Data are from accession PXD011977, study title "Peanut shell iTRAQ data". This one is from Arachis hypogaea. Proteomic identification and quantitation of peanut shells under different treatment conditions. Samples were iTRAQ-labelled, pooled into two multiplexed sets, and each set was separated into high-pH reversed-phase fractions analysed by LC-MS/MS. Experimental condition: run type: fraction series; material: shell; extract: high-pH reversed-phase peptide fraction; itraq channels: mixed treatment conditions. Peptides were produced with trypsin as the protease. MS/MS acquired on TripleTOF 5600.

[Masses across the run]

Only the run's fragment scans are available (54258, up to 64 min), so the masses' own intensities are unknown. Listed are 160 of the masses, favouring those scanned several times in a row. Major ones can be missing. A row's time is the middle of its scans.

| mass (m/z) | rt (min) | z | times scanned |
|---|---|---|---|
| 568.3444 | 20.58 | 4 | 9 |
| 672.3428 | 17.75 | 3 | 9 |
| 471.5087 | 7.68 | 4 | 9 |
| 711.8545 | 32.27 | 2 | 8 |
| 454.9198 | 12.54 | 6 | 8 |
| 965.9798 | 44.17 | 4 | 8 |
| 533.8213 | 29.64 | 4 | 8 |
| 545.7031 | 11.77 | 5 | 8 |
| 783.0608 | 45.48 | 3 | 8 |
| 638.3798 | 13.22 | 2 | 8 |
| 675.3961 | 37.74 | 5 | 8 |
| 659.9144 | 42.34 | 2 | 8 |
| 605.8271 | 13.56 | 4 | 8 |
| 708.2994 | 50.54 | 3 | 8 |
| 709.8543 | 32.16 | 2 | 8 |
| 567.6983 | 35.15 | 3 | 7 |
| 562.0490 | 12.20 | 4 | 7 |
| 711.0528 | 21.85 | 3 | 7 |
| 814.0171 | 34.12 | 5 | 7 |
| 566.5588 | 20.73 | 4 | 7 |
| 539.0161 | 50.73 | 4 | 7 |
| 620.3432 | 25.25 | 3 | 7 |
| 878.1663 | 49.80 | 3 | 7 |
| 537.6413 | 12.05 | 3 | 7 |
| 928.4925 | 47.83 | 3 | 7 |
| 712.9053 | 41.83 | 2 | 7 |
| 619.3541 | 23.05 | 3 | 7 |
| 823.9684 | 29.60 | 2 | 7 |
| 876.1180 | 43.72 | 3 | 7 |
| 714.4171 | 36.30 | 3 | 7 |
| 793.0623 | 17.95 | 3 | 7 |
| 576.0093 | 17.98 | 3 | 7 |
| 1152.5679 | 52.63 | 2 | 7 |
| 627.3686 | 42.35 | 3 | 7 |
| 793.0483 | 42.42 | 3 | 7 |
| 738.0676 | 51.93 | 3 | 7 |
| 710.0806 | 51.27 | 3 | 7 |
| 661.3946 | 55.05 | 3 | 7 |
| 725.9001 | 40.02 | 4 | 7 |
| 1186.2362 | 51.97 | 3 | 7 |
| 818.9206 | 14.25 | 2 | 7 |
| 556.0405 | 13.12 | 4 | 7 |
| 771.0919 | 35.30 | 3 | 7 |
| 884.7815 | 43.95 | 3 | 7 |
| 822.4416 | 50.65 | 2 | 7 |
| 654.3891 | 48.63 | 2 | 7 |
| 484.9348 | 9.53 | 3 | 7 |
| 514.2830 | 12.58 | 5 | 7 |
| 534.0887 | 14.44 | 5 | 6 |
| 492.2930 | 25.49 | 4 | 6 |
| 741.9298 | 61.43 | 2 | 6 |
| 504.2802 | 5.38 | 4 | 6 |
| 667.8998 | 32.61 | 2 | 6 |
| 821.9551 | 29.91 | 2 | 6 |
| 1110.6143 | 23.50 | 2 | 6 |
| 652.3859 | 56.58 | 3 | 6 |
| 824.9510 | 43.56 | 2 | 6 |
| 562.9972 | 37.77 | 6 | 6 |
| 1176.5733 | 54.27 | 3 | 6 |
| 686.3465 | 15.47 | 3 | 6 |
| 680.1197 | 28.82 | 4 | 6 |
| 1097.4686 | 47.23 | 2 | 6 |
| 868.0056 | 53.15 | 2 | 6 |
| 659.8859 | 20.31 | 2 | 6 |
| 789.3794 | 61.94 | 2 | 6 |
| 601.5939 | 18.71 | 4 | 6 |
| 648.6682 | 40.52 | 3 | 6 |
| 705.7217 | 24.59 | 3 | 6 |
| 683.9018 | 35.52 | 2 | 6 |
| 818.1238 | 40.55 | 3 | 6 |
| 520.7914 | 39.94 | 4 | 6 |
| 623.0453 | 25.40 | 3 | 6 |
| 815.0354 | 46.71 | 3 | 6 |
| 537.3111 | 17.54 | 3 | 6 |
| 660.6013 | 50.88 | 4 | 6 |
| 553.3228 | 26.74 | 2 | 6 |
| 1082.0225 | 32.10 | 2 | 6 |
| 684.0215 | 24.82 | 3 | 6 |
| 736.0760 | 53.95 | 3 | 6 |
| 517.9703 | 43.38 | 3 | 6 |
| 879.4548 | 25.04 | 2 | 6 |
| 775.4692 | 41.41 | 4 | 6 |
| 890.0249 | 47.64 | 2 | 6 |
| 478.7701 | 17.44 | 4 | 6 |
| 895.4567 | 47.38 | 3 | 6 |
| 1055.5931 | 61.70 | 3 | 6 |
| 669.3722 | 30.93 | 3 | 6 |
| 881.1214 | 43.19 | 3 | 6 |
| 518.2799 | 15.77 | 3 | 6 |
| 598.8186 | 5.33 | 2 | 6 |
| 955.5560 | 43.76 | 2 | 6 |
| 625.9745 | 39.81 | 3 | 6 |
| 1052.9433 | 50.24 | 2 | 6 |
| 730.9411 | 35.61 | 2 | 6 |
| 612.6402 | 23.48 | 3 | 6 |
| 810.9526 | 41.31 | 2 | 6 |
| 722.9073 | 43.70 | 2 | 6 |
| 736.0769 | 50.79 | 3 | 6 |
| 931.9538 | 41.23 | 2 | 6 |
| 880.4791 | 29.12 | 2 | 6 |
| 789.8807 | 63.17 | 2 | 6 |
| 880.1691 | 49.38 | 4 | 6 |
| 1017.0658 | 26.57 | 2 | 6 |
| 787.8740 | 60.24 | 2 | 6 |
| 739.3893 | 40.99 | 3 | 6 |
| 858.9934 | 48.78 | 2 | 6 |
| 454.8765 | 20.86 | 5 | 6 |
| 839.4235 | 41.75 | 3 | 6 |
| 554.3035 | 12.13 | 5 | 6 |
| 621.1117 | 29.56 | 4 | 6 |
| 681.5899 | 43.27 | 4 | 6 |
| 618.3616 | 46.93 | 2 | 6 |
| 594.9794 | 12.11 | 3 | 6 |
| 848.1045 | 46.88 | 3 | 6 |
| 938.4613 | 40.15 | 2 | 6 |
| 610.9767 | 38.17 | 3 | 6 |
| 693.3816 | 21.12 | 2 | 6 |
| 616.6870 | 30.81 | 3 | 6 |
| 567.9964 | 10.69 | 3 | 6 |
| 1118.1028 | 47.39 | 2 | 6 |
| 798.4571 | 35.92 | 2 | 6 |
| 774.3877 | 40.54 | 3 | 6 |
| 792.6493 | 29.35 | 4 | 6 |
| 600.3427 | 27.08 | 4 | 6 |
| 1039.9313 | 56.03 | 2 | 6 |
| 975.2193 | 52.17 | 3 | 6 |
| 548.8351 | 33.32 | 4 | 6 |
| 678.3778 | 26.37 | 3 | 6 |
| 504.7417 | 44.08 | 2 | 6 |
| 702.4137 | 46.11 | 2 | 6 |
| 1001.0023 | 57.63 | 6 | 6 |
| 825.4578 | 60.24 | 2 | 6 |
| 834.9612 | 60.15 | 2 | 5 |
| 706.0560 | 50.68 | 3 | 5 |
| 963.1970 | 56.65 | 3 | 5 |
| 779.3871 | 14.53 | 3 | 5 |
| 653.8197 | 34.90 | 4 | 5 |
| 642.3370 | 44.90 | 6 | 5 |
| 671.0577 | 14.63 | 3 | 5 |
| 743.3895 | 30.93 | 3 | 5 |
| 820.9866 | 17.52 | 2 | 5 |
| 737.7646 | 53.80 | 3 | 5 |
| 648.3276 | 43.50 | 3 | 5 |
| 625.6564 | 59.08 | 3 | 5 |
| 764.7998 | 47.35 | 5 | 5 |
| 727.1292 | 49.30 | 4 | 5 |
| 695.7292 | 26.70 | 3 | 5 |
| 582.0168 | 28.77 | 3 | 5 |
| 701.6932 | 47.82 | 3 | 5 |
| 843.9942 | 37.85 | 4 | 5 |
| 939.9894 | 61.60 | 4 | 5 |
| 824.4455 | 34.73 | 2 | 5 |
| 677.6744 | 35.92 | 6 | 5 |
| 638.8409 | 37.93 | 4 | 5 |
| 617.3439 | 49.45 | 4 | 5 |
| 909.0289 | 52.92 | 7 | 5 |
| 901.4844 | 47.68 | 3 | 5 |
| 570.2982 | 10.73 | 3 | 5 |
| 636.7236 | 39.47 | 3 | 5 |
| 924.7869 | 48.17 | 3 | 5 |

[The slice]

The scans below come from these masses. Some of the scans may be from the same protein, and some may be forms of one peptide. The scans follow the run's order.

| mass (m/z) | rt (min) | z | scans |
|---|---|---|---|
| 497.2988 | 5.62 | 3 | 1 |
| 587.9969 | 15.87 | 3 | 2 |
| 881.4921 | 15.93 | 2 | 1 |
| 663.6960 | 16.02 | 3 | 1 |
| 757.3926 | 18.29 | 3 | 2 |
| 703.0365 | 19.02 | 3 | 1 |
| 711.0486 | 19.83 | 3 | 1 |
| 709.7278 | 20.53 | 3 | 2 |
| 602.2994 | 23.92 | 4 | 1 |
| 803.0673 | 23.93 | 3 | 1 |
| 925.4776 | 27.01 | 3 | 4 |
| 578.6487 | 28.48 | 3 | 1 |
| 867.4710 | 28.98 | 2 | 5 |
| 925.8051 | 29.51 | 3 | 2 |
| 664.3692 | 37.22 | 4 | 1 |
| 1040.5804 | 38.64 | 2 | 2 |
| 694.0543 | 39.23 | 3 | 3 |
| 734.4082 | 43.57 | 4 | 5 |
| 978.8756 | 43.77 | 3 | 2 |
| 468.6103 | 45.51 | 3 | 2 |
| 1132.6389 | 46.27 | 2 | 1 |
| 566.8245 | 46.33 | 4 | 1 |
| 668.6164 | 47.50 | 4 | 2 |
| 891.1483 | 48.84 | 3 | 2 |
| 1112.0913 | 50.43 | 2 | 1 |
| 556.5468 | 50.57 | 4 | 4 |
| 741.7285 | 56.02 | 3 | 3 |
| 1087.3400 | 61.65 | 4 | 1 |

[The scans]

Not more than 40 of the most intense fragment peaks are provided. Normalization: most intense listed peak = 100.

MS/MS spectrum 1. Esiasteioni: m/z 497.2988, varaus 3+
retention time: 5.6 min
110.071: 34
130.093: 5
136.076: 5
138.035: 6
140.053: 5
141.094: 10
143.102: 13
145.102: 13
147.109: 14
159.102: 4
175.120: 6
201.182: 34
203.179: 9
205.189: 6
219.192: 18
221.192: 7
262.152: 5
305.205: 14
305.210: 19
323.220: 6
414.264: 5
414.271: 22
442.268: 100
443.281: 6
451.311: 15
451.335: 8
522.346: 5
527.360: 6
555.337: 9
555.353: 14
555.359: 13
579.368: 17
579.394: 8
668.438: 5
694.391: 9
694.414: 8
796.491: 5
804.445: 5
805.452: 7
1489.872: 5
Best match: (itraq8)-HLIQN(deam)GAK(itraq8) (prob. 98%)
Peak identities:
| m/z | ion |
|---|---|
| 451.311 | y1 |
| 522.346 | y2 |
| 579.368 | y3 |
| 694.414 | y4 |
| 442.268 | b1 |
| 555.353 | b2 |
| 668.438 | b3 |
| 796.491 | b4 |
| 805.452 | y5-NH3 |
| 414.271 | a1 |
| 527.360 | a2 |
| 110.071 | Imm-H |
| 305.210 | whole tag |

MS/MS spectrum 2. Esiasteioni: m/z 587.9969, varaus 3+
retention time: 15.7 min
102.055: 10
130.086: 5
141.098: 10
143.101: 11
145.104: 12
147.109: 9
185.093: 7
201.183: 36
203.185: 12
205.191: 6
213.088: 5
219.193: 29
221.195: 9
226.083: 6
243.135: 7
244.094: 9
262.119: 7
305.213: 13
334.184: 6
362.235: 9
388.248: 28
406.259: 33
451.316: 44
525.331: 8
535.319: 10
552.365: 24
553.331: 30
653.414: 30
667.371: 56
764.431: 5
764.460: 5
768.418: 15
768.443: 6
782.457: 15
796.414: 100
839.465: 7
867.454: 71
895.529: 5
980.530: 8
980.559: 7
Best match: (itraq8)-TFNEALETTK(itraq8) (prob. 99%)
Peak identities:
| m/z | ion |
|---|---|
| 451.316 | y1 |
| 552.365 | y2 |
| 653.414 | y3 |
| 782.457 | y4 |
| 895.529 | y5 |
| 406.259 | b1 |
| 553.331 | b2 |
| 667.371 | b3 |
| 796.414 | b4 |
| 867.454 | b5 |
| 980.530 | b6 |
| 535.319 | b2-H2O |
| 525.331 | a2 |
| 768.418 | a4 |
| 226.083 | internal NE-H2O |
| 243.135 | internal LE |
| 244.094 | internal NE |
| 262.119 | internal FN |
| 102.055 | Imm-E |
| 305.213 | whole tag |

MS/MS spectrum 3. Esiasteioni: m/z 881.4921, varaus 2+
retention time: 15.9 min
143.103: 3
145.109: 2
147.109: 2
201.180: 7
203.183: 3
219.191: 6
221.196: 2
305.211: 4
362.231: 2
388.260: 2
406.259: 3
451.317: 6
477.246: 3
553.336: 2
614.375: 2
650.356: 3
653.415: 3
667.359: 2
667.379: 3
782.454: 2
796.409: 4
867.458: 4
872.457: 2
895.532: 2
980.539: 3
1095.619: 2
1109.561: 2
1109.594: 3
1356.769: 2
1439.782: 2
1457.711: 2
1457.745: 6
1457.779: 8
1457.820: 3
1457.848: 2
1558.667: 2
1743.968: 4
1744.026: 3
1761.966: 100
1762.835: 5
The same neutral mass as scan 2, in a different charge state and at about the same time. The peaks in common include scan 2's b3, b4, b5, b6, y1, y3, y4 and y5.
Best match: (itraq8)-TFNEALETTK(itraq8) (prob. 99%)
Peak identities:
| m/z | ion |
|---|---|
| 451.317 | y1 |
| 653.415 | y3 |
| 782.454 | y4 |
| 895.532 | y5 |
| 1095.619 | y7 |
| 406.259 | b1 |
| 553.336 | b2 |
| 667.379 | b3 |
| 796.409 | b4 |
| 867.458 | b5 |
| 980.539 | b6 |
| 1109.594 | b7 |
| 650.356 | b3-NH3 |
| 305.211 | whole tag |

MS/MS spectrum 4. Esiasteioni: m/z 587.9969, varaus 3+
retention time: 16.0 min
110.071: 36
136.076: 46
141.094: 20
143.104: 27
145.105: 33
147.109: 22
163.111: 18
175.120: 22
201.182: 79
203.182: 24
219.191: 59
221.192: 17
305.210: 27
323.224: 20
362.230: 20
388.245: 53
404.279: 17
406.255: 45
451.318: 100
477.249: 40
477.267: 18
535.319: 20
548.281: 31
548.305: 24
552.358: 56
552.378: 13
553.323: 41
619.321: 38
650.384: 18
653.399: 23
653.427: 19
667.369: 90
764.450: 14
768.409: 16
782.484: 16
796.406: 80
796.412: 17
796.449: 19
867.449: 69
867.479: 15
The same precursor as scan 2 and at about the same time. Recurring here: that scan's b1, b2, b3, b4, b5, y1, y2 and y3.
Best match: (itraq8)-TFNEALETTK(itraq8) (prob. 99%)
Peak identities:
| m/z | ion |
|---|---|
| 451.318 | y1 |
| 552.358 | y2 |
| 653.399 | y3 |
| 548.305 | y7^2+ |
| 406.255 | b1 |
| 553.323 | b2 |
| 667.369 | b3 |
| 796.412 | b4 |
| 867.449 | b5 |
| 764.450 | y4-H2O |
| 535.319 | b2-H2O |
| 768.409 | a4 |
| 305.210 | whole tag |

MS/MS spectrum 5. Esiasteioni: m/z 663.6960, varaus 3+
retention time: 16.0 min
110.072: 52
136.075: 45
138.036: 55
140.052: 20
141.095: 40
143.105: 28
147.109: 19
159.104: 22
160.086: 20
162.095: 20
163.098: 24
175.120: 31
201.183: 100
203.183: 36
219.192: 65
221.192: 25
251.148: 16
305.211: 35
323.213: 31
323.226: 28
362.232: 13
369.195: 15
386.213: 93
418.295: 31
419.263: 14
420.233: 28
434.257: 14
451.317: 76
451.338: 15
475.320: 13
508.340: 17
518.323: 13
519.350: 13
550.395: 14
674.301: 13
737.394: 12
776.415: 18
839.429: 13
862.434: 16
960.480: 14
Best match: (itraq8)-NPTDEVFSGSTVK(itraq8) (prob. 55%); else something else (prob. 45%)
Peak identities:
| m/z | ion |
|---|---|
| 451.317 | y1 |
| 550.395 | y2 |
| 737.394 | y11^2+ |
| 419.263 | b1 |
| 960.480 | b6 |

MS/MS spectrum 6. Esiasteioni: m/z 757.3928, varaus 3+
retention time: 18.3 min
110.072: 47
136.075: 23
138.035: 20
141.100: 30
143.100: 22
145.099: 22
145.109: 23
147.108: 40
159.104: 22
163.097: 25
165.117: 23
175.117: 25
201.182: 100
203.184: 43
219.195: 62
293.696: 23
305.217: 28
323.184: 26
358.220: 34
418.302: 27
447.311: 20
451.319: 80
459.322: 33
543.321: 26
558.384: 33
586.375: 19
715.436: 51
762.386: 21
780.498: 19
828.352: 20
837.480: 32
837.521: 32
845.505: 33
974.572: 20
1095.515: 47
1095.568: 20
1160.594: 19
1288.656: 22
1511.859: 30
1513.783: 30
Best match: (itraq8)-THFNELNQMAEEAK(itraq8) (prob. 90%)
Peak identities:
| m/z | ion |
|---|---|
| 451.319 | y1 |
| 543.321 | b2 |
| 1160.594 | b7 |
| 1288.656 | b8 |
| 110.072 | Imm-H |

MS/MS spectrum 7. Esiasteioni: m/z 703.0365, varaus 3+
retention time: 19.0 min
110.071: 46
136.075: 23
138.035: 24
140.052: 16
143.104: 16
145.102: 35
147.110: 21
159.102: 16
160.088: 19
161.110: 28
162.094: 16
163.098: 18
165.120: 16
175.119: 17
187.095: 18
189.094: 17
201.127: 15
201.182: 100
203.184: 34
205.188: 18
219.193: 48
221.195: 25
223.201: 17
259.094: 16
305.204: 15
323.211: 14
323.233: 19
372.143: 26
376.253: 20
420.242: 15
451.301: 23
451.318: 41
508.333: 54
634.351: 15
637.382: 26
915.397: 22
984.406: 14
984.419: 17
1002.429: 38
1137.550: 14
Best match: M(ox)SHISTGGGASLELLEGK(itraq8) (prob. 80%); else MSH(ox)ISTGGGASLELLEGK(itraq8) (prob. 5%); else something else (prob. 15%)
Peak identities for the leading candidate:
| m/z | ion |
|---|---|
| 451.318 | y1 |
| 637.382 | y3 |
| 915.397 | b10 |
| 1002.429 | b11 |
| 984.419 | b11-H2O |
| 110.071 | Imm-H |

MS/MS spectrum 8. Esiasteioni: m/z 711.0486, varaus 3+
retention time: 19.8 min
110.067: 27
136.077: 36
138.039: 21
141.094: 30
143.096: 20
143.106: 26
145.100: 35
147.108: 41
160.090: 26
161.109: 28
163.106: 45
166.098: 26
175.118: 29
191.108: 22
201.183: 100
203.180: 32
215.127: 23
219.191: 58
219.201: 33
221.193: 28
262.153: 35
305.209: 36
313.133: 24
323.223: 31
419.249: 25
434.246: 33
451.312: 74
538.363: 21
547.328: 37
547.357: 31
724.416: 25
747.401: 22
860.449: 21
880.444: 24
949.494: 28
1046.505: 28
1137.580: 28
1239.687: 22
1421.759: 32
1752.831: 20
Best match: (itraq8)-ELMSNSVAAISGESK(itraq8) (prob. 25%); else something else (prob. 75%)
Peak identities:
| m/z | ion |
|---|---|
| 451.312 | y1 |
| 724.416 | y4 |
| 547.328 | b2 |
| 747.401 | b4-H2O |

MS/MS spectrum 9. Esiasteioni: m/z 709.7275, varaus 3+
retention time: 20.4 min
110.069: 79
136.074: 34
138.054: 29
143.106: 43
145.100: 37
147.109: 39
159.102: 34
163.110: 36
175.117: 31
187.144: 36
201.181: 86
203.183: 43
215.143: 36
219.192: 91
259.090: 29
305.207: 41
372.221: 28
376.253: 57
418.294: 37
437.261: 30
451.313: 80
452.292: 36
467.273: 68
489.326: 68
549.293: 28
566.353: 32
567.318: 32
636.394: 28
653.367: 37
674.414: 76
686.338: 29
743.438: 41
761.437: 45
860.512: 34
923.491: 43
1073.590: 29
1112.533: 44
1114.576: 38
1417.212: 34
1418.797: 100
Best match: (itraq8)-AQGLSVGSSLVEEDK(itraq8) (prob. 99%)
Peak identities:
| m/z | ion |
|---|---|
| 451.313 | y1 |
| 566.353 | y2 |
| 923.491 | y5 |
| 376.253 | b1 |
| 674.414 | b4 |
| 761.437 | b5 |
| 860.512 | b6 |
| 743.438 | b5-H2O |
| 1073.590 | b9-H2O |

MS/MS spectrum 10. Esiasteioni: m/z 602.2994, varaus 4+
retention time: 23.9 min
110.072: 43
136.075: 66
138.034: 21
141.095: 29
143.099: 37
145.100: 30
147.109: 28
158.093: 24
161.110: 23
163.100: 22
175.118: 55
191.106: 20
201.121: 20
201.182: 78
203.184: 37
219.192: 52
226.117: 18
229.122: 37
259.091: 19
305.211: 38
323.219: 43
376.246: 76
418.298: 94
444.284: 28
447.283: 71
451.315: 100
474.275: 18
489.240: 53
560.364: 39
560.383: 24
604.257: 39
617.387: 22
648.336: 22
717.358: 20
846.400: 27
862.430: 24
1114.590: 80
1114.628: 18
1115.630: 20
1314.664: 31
Best match: (itraq8)-RPPWSADMSVEELDANER (prob. 90%)
Peak identities:
| m/z | ion |
|---|---|
| 175.118 | y1 |
| 489.240 | y4 |
| 604.257 | y5 |
| 717.358 | y6 |
| 846.400 | y7 |
| 1114.590 | b7 |
| 158.093 | y1-NH3 |
| 1314.664 | b9-H2O |
| 305.211 | whole tag |

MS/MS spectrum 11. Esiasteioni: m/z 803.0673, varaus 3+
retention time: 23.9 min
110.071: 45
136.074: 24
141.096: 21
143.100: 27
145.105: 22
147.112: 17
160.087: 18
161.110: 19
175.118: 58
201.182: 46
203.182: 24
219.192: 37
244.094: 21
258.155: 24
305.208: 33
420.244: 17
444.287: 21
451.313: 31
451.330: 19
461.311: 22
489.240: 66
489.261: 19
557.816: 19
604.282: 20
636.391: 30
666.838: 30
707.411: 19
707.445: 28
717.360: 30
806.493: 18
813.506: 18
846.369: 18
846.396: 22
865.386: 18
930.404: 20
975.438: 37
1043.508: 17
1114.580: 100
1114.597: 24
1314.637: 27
Best match: (itraq8)-RPPWSADMSVEELDANER at M+1 (prob. 90%)
Peak identities:
| m/z | ion |
|---|---|
| 175.118 | y1 |
| 489.240 | y4 |
| 717.360 | y6 |
| 846.396 | y7 |
| 975.438 | y8 |
| 461.311 | b1 |
| 1114.597 | b7 |
| 666.838 | b9^2+ |
| 1314.637 | b9-H2O |
| 1043.508 | b16-NH3^2+ |

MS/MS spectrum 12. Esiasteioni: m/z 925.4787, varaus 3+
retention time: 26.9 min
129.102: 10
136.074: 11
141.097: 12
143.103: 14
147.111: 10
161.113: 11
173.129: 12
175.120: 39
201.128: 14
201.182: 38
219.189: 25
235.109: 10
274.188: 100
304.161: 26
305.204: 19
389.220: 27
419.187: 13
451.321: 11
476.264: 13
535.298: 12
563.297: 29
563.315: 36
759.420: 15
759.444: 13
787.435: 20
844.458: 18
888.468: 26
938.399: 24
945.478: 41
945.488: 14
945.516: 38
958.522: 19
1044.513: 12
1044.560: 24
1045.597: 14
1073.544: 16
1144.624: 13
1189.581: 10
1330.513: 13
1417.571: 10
Best match: (itraq8)-GNSPVEGVVTLTQDDNGPTTVN(deam)VR (prob. 90%)
Peak identities:
| m/z | ion |
|---|---|
| 175.120 | y1 |
| 274.188 | y2 |
| 389.220 | y3 |
| 787.435 | y7 |
| 844.458 | y8 |
| 1073.544 | y10 |
| 563.315 | b3 |
| 759.420 | b5 |
| 888.468 | b6 |
| 945.488 | b7 |
| 1044.560 | b8 |

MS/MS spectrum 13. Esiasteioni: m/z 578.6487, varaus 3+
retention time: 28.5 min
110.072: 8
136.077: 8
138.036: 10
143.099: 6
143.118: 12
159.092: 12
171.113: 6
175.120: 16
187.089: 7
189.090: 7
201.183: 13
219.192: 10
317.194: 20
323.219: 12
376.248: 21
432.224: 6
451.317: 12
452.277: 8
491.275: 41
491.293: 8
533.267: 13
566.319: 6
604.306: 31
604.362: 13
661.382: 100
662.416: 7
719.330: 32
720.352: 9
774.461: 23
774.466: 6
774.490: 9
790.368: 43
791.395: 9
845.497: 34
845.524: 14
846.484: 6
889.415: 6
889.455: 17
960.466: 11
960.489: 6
Best match: (itraq8)-ADIGIAVADATDAAR (prob. 99%)
Peak identities:
| m/z | ion |
|---|---|
| 175.120 | y1 |
| 317.194 | y3 |
| 432.224 | y4 |
| 533.267 | y5 |
| 604.306 | y6 |
| 719.330 | y7 |
| 790.368 | y8 |
| 960.466 | y10 |
| 376.248 | b1 |
| 491.275 | b2 |
| 604.362 | b3 |
| 661.382 | b4 |
| 774.466 | b5 |
| 845.497 | b6 |
| 143.118 | internal IG-CO |
| 171.113 | internal IG |

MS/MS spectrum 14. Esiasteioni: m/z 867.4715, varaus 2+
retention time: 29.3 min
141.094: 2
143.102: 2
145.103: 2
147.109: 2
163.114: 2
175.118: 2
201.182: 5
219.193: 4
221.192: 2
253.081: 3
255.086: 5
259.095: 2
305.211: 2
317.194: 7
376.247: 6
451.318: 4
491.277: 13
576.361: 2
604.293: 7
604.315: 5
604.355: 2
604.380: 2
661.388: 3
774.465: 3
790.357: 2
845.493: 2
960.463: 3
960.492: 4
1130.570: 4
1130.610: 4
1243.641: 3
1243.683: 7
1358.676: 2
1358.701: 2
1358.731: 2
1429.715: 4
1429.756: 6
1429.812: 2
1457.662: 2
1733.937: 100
The same neutral mass as scan 13, in a different charge state. Recurring here: scan 13's b4, b5, b6, y1, y3, y6, y8 and y10.
Best match: (itraq8)-ADIGIAVADATDAAR (prob. 99%)
Peak identities:
| m/z | ion |
|---|---|
| 175.118 | y1 |
| 317.194 | y3 |
| 604.315 | y6 |
| 790.357 | y8 |
| 960.463 | y10 |
| 1130.570 | y12 |
| 1243.683 | y13 |
| 1358.701 | y14 |
| 376.247 | b1 |
| 491.277 | b2 |
| 604.355 | b3 |
| 661.388 | b4 |
| 774.465 | b5 |
| 845.493 | b6 |
| 576.361 | a3 |
| 1733.937 | p |
| 305.211 | whole tag |

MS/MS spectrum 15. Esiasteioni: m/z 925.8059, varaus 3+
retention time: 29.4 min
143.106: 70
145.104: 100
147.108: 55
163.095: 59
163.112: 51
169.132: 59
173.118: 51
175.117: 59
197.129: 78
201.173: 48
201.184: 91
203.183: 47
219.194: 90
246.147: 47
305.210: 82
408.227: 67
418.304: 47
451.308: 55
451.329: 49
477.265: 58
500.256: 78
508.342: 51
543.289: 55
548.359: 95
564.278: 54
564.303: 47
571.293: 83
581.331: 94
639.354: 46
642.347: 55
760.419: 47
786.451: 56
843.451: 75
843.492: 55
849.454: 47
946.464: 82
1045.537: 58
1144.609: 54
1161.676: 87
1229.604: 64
Best match: (itraq8)-GN(deam)SPVEGVVTLTQDDN(deam)GPTTVNVR (prob. 35%); else (itraq8)-GN(deam)SPVEGVVTLTQDDNGPTTVNVR at M+1 (prob. 10%); else something else (prob. 55%)
Peak identities for the leading candidate:
| m/z | ion |
|---|---|
| 175.117 | y1 |
| 786.451 | y7 |
| 477.265 | b2 |
| 564.303 | b3 |
| 760.419 | b5 |
| 946.464 | b7 |
| 1045.537 | b8 |
| 1144.609 | b9 |
| 305.210 | whole tag |

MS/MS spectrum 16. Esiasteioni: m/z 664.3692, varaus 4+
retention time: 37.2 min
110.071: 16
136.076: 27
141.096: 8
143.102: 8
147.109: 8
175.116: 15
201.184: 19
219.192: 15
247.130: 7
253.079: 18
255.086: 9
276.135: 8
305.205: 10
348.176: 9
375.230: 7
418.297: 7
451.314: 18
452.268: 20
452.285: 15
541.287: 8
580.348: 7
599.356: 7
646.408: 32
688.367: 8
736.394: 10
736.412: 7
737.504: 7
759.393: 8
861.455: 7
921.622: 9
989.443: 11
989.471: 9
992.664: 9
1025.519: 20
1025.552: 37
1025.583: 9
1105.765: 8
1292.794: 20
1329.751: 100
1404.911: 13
Best match: (itraq8)-K(itraq8)LAALADLYVNDAFGTAHR (prob. 90%)
Peak identities:
| m/z | ion |
|---|---|
| 175.116 | y1 |
| 541.287 | y5 |
| 759.393 | y7 |
| 737.504 | b1 |
| 921.622 | b3 |
| 992.664 | b4 |
| 1105.765 | b5 |
| 646.408 | b7^2+ |
| 1404.911 | b8 |
| 110.071 | Imm-H |
| 136.076 | Imm-Y |

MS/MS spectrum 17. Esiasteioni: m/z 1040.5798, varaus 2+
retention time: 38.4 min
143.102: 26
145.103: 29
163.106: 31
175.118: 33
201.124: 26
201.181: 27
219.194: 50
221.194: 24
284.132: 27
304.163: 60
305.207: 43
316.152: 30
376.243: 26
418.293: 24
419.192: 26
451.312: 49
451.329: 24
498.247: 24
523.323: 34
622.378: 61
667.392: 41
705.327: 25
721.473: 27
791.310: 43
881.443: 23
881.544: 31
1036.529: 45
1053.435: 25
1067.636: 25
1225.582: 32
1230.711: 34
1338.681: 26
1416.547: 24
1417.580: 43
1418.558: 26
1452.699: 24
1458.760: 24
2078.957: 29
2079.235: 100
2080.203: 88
Best match: (itraq8)-AFVVHELEDDLGK(itraq8) (prob. 90%)
Peak identities:
| m/z | ion |
|---|---|
| 451.312 | y1 |
| 1458.760 | y10 |
| 376.243 | b1 |
| 622.378 | b3 |
| 305.207 | whole tag |

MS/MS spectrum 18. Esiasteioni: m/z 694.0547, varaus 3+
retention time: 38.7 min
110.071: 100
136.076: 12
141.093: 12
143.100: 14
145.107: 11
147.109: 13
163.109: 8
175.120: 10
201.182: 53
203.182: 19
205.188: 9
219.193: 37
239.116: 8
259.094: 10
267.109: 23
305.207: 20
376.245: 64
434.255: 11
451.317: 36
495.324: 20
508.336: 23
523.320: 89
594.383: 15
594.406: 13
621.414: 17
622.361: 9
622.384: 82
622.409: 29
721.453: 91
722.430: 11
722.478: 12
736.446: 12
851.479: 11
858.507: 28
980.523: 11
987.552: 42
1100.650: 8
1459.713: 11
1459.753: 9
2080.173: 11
The same neutral mass as scan 17, in a different charge state and at about the same time. Shared peaks include scan 17's b1, b3 and y1.
Best match: (itraq8)-AFVVHELEDDLGK(itraq8) (prob. 99%)
Peak identities:
| m/z | ion |
|---|---|
| 451.317 | y1 |
| 508.336 | y2 |
| 621.414 | y3 |
| 736.446 | y4 |
| 851.479 | y5 |
| 980.523 | y6 |
| 376.245 | b1 |
| 523.320 | b2 |
| 622.384 | b3 |
| 721.453 | b4 |
| 858.507 | b5 |
| 987.552 | b6 |
| 1100.650 | b7 |
| 1459.753 | b10 |
| 495.324 | a2 |
| 594.383 | a3 |
| 267.109 | internal HE |
| 110.071 | Imm-H |

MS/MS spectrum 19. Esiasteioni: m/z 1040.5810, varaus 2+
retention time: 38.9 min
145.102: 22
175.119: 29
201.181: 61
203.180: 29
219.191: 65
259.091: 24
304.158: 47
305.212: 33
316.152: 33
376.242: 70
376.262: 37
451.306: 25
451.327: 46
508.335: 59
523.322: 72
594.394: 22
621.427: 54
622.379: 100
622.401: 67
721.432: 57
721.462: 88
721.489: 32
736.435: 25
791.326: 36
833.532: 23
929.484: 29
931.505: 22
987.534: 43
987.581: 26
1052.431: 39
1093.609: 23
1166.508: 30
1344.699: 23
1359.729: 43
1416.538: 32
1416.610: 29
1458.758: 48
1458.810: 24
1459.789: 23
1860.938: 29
Same neutral mass as scan 18, at another charge and at about the same time. Recurring here: scan 18's b2, b3, b4, y1, y2 and y3.
Best match: (itraq8)-AFVVHELEDDLGK(itraq8) (prob. 99%)
Peak identities:
| m/z | ion |
|---|---|
| 451.327 | y1 |
| 508.335 | y2 |
| 621.427 | y3 |
| 1093.609 | y7 |
| 1359.729 | y9 |
| 1458.758 | y10 |
| 523.322 | b2 |
| 622.379 | b3 |
| 721.462 | b4 |
| 1344.699 | b9 |
| 594.394 | a3 |
| 305.212 | whole tag |

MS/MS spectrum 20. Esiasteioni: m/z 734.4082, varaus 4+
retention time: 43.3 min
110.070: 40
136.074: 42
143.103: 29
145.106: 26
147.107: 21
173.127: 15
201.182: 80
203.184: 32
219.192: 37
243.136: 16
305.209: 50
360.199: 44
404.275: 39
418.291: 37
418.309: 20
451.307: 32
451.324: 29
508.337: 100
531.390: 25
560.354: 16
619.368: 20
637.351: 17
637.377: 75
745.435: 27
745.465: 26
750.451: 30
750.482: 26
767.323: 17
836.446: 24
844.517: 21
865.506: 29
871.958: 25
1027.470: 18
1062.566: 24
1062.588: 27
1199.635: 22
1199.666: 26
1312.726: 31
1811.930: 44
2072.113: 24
Best match: (itraq8)-VGVANVMSHISTGGGASLELLEGK(itraq8) (prob. 99%)
Peak identities:
| m/z | ion |
|---|---|
| 451.324 | y1 |
| 508.337 | y2 |
| 637.377 | y3 |
| 404.275 | b1 |
| 745.465 | b5 |
| 844.517 | b6 |
| 1062.588 | b8 |
| 1199.666 | b9 |
| 1312.726 | b10 |
| 836.446 | b15^2+ |
| 871.958 | b16^2+ |
| 2072.113 | b19 |
| 619.368 | y3-H2O |
| 1811.930 | b17-H2O |
| 110.070 | Imm-H |
| 305.209 | whole tag |

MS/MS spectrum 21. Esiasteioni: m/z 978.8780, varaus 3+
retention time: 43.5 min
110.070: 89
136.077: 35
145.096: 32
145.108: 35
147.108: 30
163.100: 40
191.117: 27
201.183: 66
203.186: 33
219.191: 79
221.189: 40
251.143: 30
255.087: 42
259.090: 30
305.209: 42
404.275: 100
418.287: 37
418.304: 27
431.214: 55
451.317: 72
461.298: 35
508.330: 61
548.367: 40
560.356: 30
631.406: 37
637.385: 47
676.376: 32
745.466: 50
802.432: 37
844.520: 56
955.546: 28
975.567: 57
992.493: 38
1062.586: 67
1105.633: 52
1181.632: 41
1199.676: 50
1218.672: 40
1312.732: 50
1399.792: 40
The same neutral mass as scan 20, at another charge and at about the same time. The peaks in common include that scan's b1, b5, b6, b8, b10, y1, y2 and y3.
Best match: (itraq8)-VGVANVMSHISTGGGASLELLEGK(itraq8) (prob. 99%)
Peak identities:
| m/z | ion |
|---|---|
| 451.317 | y1 |
| 508.330 | y2 |
| 637.385 | y3 |
| 404.275 | b1 |
| 461.298 | b2 |
| 631.406 | b4 |
| 745.466 | b5 |
| 844.520 | b6 |
| 975.567 | b7 |
| 1062.586 | b8 |
| 1312.732 | b10 |
| 1399.792 | b11 |
| 1181.632 | b9-H2O |
| 110.070 | Imm-H |

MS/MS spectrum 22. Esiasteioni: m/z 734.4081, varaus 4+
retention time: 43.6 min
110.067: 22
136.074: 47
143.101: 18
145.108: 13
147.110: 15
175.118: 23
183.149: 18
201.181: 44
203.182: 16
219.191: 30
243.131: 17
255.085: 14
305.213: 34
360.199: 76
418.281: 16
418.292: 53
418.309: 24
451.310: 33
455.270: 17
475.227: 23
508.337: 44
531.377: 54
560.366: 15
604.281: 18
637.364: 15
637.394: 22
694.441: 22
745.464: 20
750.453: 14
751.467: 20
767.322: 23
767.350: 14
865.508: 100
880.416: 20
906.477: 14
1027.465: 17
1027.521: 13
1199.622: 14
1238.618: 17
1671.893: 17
The same neutral mass as scan 21, at another charge and at about the same time. Recurring here: that scan's b5, y1, y2 and y3.
Best match: (itraq8)-VGVANVMSHISTGGGASLELLEGK(itraq8) (prob. 90%)
Peak identities:
| m/z | ion |
|---|---|
| 451.310 | y1 |
| 508.337 | y2 |
| 637.394 | y3 |
| 750.453 | y4 |
| 560.366 | b3 |
| 745.464 | b5 |
| 1199.622 | b9 |
| 1671.893 | b15 |
| 906.477 | b17-H2O^2+ |
| 1027.521 | b19-H2O^2+ |
| 305.213 | whole tag |

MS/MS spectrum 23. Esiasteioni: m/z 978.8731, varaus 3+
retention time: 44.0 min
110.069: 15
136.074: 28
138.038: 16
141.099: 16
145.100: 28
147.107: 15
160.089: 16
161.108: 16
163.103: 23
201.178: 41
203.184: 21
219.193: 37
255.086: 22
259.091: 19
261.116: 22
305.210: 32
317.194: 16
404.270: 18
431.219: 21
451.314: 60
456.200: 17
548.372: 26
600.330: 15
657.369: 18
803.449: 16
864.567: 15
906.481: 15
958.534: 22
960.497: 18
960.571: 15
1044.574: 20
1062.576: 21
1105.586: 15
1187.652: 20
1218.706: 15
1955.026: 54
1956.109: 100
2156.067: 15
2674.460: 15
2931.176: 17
Best match: (itraq8)-VGVANVMSHISTGGGASLELLEGK(itraq8) (prob. 60%); else something else (prob. 40%)
Peak identities:
| m/z | ion |
|---|---|
| 451.314 | y1 |
| 1062.576 | b8 |
| 600.330 | b9^2+ |
| 803.449 | y14-NH3^2+ |
| 958.534 | b7-NH3 |
| 1044.574 | b8-H2O |
| 906.481 | b17-H2O^2+ |
| 110.069 | Imm-H |

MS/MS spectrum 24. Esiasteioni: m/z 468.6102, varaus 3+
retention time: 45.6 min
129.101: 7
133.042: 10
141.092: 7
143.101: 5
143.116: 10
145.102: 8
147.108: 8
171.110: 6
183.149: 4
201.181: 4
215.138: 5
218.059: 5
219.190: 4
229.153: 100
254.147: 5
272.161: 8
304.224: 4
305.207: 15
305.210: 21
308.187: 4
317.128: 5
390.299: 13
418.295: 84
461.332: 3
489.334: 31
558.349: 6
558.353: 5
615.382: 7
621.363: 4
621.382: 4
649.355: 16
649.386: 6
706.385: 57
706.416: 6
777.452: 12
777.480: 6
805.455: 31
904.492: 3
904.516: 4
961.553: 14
Best match: (itraq8)-LAC(cam)GVVGLTPL (prob. 99%)
Peak identities:
| m/z | ion |
|---|---|
| 229.153 | y2 |
| 418.295 | b1 |
| 489.334 | b2 |
| 649.355 | b3 |
| 706.385 | b4 |
| 805.455 | b5 |
| 904.516 | b6 |
| 961.553 | b7 |
| 390.299 | a1 |
| 461.332 | a2 |
| 621.363 | a3 |
| 777.452 | a5 |
| 215.138 | internal LT |
| 218.059 | internal C(cam)G |
| 254.147 | internal GLT-H2O |
| 272.161 | internal GLT |
| 317.128 | internal C(cam)GV |
| 133.042 | Imm-C(cam) |
| 305.210 | whole tag |

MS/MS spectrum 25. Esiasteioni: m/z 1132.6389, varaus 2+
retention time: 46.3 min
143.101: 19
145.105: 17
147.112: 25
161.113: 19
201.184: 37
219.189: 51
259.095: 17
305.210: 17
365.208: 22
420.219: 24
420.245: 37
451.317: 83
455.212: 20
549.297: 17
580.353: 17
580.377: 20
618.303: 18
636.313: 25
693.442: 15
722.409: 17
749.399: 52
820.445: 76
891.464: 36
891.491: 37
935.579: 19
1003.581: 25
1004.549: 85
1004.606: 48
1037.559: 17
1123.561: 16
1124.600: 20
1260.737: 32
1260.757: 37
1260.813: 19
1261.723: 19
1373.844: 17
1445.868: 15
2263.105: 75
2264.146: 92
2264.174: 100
Best match: (itraq8)-DESIAALPIDELIEK(itraq8) (prob. 99%)
Peak identities:
| m/z | ion |
|---|---|
| 451.317 | y1 |
| 580.353 | y2 |
| 693.442 | y3 |
| 935.579 | y5 |
| 1260.737 | y8 |
| 1373.844 | y9 |
| 420.245 | b1 |
| 636.313 | b3 |
| 749.399 | b4 |
| 820.445 | b5 |
| 891.464 | b6 |
| 1004.549 | b7 |
| 618.303 | b3-H2O |
| 455.212 | internal PIDE |
| 305.210 | whole tag |

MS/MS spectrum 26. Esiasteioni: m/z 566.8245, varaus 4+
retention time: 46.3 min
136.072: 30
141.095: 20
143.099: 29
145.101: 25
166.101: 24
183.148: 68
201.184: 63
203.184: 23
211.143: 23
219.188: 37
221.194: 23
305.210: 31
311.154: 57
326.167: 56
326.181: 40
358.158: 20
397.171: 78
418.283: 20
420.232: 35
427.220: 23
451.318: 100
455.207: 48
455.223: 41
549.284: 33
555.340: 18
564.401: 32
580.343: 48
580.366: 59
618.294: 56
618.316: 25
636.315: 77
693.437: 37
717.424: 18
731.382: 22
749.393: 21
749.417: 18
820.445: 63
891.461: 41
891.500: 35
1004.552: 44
Same neutral mass as scan 25, at another charge and at about the same time. Recurring here: scan 25's b3, b4, b5, b6, b7, y1, y2 and y3.
Best match: (itraq8)-DESIAALPIDELIEK(itraq8) (prob. 99%)
Peak identities:
| m/z | ion |
|---|---|
| 451.318 | y1 |
| 580.366 | y2 |
| 693.437 | y3 |
| 420.232 | b1 |
| 549.284 | b2 |
| 636.315 | b3 |
| 749.393 | b4 |
| 820.445 | b5 |
| 891.461 | b6 |
| 1004.552 | b7 |
| 618.294 | b3-H2O |
| 731.382 | b4-H2O |
| 326.167 | internal PID |
| 358.158 | internal IDE |
| 305.210 | whole tag |

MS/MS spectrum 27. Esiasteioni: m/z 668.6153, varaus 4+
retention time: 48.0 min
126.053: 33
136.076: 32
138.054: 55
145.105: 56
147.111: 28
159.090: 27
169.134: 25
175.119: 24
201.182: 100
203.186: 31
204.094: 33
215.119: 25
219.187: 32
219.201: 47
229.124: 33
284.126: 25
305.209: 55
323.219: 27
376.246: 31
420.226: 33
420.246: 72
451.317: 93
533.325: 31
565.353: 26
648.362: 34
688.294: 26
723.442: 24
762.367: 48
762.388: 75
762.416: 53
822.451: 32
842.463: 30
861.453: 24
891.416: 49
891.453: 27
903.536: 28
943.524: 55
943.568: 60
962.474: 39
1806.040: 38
Best match: (itraq8)-AAGEEVQEVDIISAIEFDK(itraq8) (prob. 90%)
Peak identities:
| m/z | ion |
|---|---|
| 451.317 | y1 |
| 842.463 | y4 |
| 376.246 | b1 |
| 762.388 | b5 |
| 861.453 | b6 |
| 305.209 | whole tag |

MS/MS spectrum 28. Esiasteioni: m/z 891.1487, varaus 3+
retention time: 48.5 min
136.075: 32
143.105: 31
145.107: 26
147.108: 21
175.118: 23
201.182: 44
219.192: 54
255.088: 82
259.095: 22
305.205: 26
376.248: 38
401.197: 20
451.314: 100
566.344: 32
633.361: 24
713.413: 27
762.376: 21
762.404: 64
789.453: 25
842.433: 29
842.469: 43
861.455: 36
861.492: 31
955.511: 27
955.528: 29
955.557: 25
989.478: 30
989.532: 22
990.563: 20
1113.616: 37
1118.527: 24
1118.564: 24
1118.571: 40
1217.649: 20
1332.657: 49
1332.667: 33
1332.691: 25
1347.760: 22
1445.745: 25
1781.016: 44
The same neutral mass as scan 27, at another charge and at about the same time. The peaks in common include that scan's b1, b5, b6, y1 and y4.
Best match: (itraq8)-AAGEEVQEVDIISAIEFDK(itraq8) (prob. 99%)
Peak identities:
| m/z | ion |
|---|---|
| 451.314 | y1 |
| 566.344 | y2 |
| 713.413 | y3 |
| 842.469 | y4 |
| 955.528 | y5 |
| 1113.616 | y7 |
| 376.248 | b1 |
| 633.361 | b4 |
| 762.404 | b5 |
| 861.455 | b6 |
| 989.532 | b7 |
| 1118.564 | b8 |
| 1217.649 | b9 |
| 1332.657 | b10 |
| 1445.745 | b11 |
| 259.095 | internal EE |

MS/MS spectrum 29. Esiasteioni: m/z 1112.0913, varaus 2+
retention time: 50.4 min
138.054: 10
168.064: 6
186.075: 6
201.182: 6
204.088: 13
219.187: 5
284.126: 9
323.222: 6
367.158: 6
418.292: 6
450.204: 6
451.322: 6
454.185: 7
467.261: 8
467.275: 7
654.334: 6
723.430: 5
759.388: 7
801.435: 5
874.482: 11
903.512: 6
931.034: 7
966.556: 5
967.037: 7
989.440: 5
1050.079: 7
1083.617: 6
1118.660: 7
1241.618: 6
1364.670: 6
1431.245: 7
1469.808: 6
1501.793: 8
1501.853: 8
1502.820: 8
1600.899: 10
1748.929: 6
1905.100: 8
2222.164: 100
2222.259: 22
Best match: (itraq8)-LAALADLYVN(deam)DAFGTAHR (prob. 55%); else something else (prob. 45%)
Peak identities:
| m/z | ion |
|---|---|
| 759.388 | y7 |
| 989.440 | y9 |
| 1364.670 | y12 |
| 418.292 | b1 |

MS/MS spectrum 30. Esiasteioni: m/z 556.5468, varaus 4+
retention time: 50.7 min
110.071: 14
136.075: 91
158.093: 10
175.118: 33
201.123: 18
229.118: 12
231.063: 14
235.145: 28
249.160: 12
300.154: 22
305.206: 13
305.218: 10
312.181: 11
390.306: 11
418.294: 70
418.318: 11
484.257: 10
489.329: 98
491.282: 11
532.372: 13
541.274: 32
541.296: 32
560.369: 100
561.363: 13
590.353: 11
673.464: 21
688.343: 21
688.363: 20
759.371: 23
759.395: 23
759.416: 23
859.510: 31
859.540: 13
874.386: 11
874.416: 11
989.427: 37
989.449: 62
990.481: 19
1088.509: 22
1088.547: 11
Relative to scan 16, this peptide measures about 431.29 Da lighter. The peaks in common include that scan's y1, y5 and y7.
Best match: (itraq8)-LAALADLYVN(deam)DAFGTAHR (prob. 99%)
Peak identities:
| m/z | ion |
|---|---|
| 175.118 | y1 |
| 312.181 | y2 |
| 484.257 | y4 |
| 541.274 | y5 |
| 688.343 | y6 |
| 759.395 | y7 |
| 874.416 | y8 |
| 989.449 | y9 |
| 1088.509 | y10 |
| 418.294 | b1 |
| 489.329 | b2 |
| 560.369 | b3 |
| 673.464 | b4 |
| 859.510 | b6 |
| 158.093 | y1-NH3 |
| 390.306 | a1 |
| 532.372 | a3 |
| 201.123 | internal DL-CO |
| 229.118 | internal DL |
| 300.154 | internal LAD |
| 110.071 | Imm-H |
| 136.075 | Imm-Y |

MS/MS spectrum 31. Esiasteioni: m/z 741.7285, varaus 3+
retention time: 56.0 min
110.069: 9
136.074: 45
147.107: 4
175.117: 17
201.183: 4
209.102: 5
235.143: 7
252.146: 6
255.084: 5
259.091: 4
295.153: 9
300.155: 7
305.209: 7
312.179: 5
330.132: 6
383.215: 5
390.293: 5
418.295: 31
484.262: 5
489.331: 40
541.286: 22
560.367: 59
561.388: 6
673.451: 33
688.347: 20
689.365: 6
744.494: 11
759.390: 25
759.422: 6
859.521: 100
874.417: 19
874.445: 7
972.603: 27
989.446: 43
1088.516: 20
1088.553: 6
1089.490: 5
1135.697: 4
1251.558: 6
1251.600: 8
The same neutral mass as scan 30, at another charge, but 5 min later. Shared peaks include that scan's y2, y4, y5, y6, y7, y8, y9 and y10.
Best match: (itraq8)-LAALADLYVN(deam)DAFGTAHR (prob. 99%)
Peak identities:
| m/z | ion |
|---|---|
| 175.117 | y1 |
| 312.179 | y2 |
| 383.215 | y3 |
| 484.262 | y4 |
| 541.286 | y5 |
| 688.347 | y6 |
| 759.390 | y7 |
| 874.417 | y8 |
| 989.446 | y9 |
| 1088.516 | y10 |
| 1251.558 | y11 |
| 418.295 | b1 |
| 489.331 | b2 |
| 560.367 | b3 |
| 673.451 | b4 |
| 744.494 | b5 |
| 859.521 | b6 |
| 972.603 | b7 |
| 295.153 | y2-NH3 |
| 209.102 | internal AH |
| 300.155 | internal LAD |
| 330.132 | internal VN(deam)D |
| 110.069 | Imm-H |
| 136.074 | Imm-Y |

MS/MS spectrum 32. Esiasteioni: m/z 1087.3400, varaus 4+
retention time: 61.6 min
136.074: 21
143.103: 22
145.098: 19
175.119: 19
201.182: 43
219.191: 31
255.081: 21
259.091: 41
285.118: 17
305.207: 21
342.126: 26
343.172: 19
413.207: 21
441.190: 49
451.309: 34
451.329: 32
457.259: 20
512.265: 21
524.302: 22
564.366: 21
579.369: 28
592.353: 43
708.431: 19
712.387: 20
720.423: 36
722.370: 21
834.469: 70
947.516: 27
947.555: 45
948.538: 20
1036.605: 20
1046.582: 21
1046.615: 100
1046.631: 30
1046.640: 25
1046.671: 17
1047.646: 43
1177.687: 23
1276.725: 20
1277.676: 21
Best match: (itraq8)-STVQNLVMTGGSVGGDLLAPEDVVSLLLDDPQLEQK(itraq8) (prob. 60%); else something else (prob. 40%)
Peak identities:
| m/z | ion |
|---|---|
| 451.329 | y1 |
| 579.369 | y2 |
| 708.431 | y3 |
| 592.353 | b3 |
| 720.423 | b4 |
| 834.469 | b5 |
| 947.555 | b6 |
| 1046.615 | b7 |
| 564.366 | a3 |

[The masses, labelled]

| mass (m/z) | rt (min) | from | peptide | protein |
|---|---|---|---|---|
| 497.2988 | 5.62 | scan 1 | (itraq8)-HLIQN(deam)GAK(itraq8) | Phosphoglycerate kinase (A0A445CEI5) |
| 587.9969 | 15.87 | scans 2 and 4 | (itraq8)-TFNEALETTK(itraq8) | Phosphoglycerate kinase (A0A445CEI5) |
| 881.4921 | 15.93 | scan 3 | (itraq8)-TFNEALETTK(itraq8) | Phosphoglycerate kinase (A0A445CEI5) |
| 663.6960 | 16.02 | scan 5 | (itraq8)-NPTDEVFSGSTVK(itraq8) (uncertain) | a variant or close relative of Plasma membrane ATPase (A0A445B027), if the peptide is right |
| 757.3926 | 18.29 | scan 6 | (itraq8)-THFNELNQMAEEAK(itraq8) | Plasma membrane ATPase (A0A445B027) |
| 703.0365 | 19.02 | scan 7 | M(ox)SHISTGGGASLELLEGK(itraq8) (site uncertain) | Phosphoglycerate kinase (A0A445CEI5) |
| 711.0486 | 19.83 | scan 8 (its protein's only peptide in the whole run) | (itraq8)-ELMSNSVAAISGESK(itraq8) (only a guess) | Protein phosphatase (A0A445CC48), if the peptide is right (rests on one peptide) |
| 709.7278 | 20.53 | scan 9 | (itraq8)-AQGLSVGSSLVEEDK(itraq8) | Phosphoglycerate kinase (A0A445CEI5) |
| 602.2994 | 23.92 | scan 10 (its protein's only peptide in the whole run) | (itraq8)-RPPWSADMSVEELDANER | CP-type G domain-containing protein (A0A445A664) (rests on one peptide) |
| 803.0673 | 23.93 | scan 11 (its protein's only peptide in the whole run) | (itraq8)-RPPWSADMSVEELDANER at M+1 | CP-type G domain-containing protein (A0A445A664) (rests on one peptide) |
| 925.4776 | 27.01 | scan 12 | (itraq8)-GNSPVEGVVTLTQDDNGPTTVN(deam)VR | Superoxide dismutase [Cu-Zn] (A0A445E4U2) |
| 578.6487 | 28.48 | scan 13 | (itraq8)-ADIGIAVADATDAAR | Plasma membrane ATPase (A0A445B027) |
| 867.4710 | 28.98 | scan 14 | (itraq8)-ADIGIAVADATDAAR | Plasma membrane ATPase (A0A445B027) |
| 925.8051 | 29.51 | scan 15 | (itraq8)-GN(deam)SPVEGVVTLTQDDN(deam)GPTTVNVR (only a guess) | Superoxide dismutase [Cu-Zn] (A0A445E4U2), if the peptide is right |
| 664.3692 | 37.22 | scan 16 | (itraq8)-K(itraq8)LAALADLYVNDAFGTAHR | Phosphoglycerate kinase (A0A445CEI5) |
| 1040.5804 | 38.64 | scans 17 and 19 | (itraq8)-AFVVHELEDDLGK(itraq8) | Superoxide dismutase [Cu-Zn] (A0A445E4U2) |
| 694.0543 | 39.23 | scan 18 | (itraq8)-AFVVHELEDDLGK(itraq8) | Superoxide dismutase [Cu-Zn] (A0A445E4U2) |
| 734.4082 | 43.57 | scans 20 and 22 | (itraq8)-VGVANVMSHISTGGGASLELLEGK(itraq8) | Phosphoglycerate kinase (A0A445CEI5) |
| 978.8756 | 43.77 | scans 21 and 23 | (itraq8)-VGVANVMSHISTGGGASLELLEGK(itraq8) | Phosphoglycerate kinase (A0A445CEI5) |
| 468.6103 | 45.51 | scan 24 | (itraq8)-LAC(cam)GVVGLTPL | Superoxide dismutase [Cu-Zn] (A0A445E4U2) |
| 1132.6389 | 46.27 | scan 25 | (itraq8)-DESIAALPIDELIEK(itraq8) | Plasma membrane ATPase (A0A445B027) |
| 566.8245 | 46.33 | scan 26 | (itraq8)-DESIAALPIDELIEK(itraq8) | Plasma membrane ATPase (A0A445B027) |
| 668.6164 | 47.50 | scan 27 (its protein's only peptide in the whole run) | (itraq8)-AAGEEVQEVDIISAIEFDK(itraq8) | Serine/threonine-protein phosphatase 2A 55 kDa regulatory subunit B (A0A444XD35) (rests on one peptide) |
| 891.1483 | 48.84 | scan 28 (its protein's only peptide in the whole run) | (itraq8)-AAGEEVQEVDIISAIEFDK(itraq8) | Serine/threonine-protein phosphatase 2A 55 kDa regulatory subunit B (A0A444XD35) (rests on one peptide) |
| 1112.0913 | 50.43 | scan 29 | (itraq8)-LAALADLYVN(deam)DAFGTAHR (uncertain) | Phosphoglycerate kinase (A0A445CEI5), if the peptide is right |
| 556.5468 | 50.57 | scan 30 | (itraq8)-LAALADLYVN(deam)DAFGTAHR | Phosphoglycerate kinase (A0A445CEI5) |
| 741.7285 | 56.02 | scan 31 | (itraq8)-LAALADLYVN(deam)DAFGTAHR | Phosphoglycerate kinase (A0A445CEI5) |
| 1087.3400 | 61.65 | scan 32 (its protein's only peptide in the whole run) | (itraq8)-STVQNLVMTGGSVGGDLLAPEDVVSLLLDDPQLEQK(itraq8) (uncertain) | Chromatin-remodeling ATPase INO80 (A0A444YHL3), if the peptide is right (rests on one peptide) |

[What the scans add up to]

- Scans 1, 2, 3, 4, 7, 9, 16, 20, 21, 22, 30 and 31: 7 peptides of Phosphoglycerate kinase (Ahy_A07g035836, A0A445CEI5). These scans cover residues 133-140, 219-237, 315-329, 389-398 and 449-472 of its 488 residues. Scans 23 and 29 may belong here too.
- Scans 6, 13, 14, 25 and 26: 3 peptides of Plasma membrane ATPase (Ahy_B01g057026, A0A445B027). These scans cover residues 547-561, 603-617 and 905-918 of its 956 residues. Scan 5 may belong here too.
- Scans 12, 17, 18, 19 and 24: 3 peptides of Superoxide dismutase [Cu-Zn] (Ahy_A03g016970, A0A445E4U2). These scans cover residues 64-87, 169-181 and 197-207 of its 207 residues. Scan 15 may belong here too.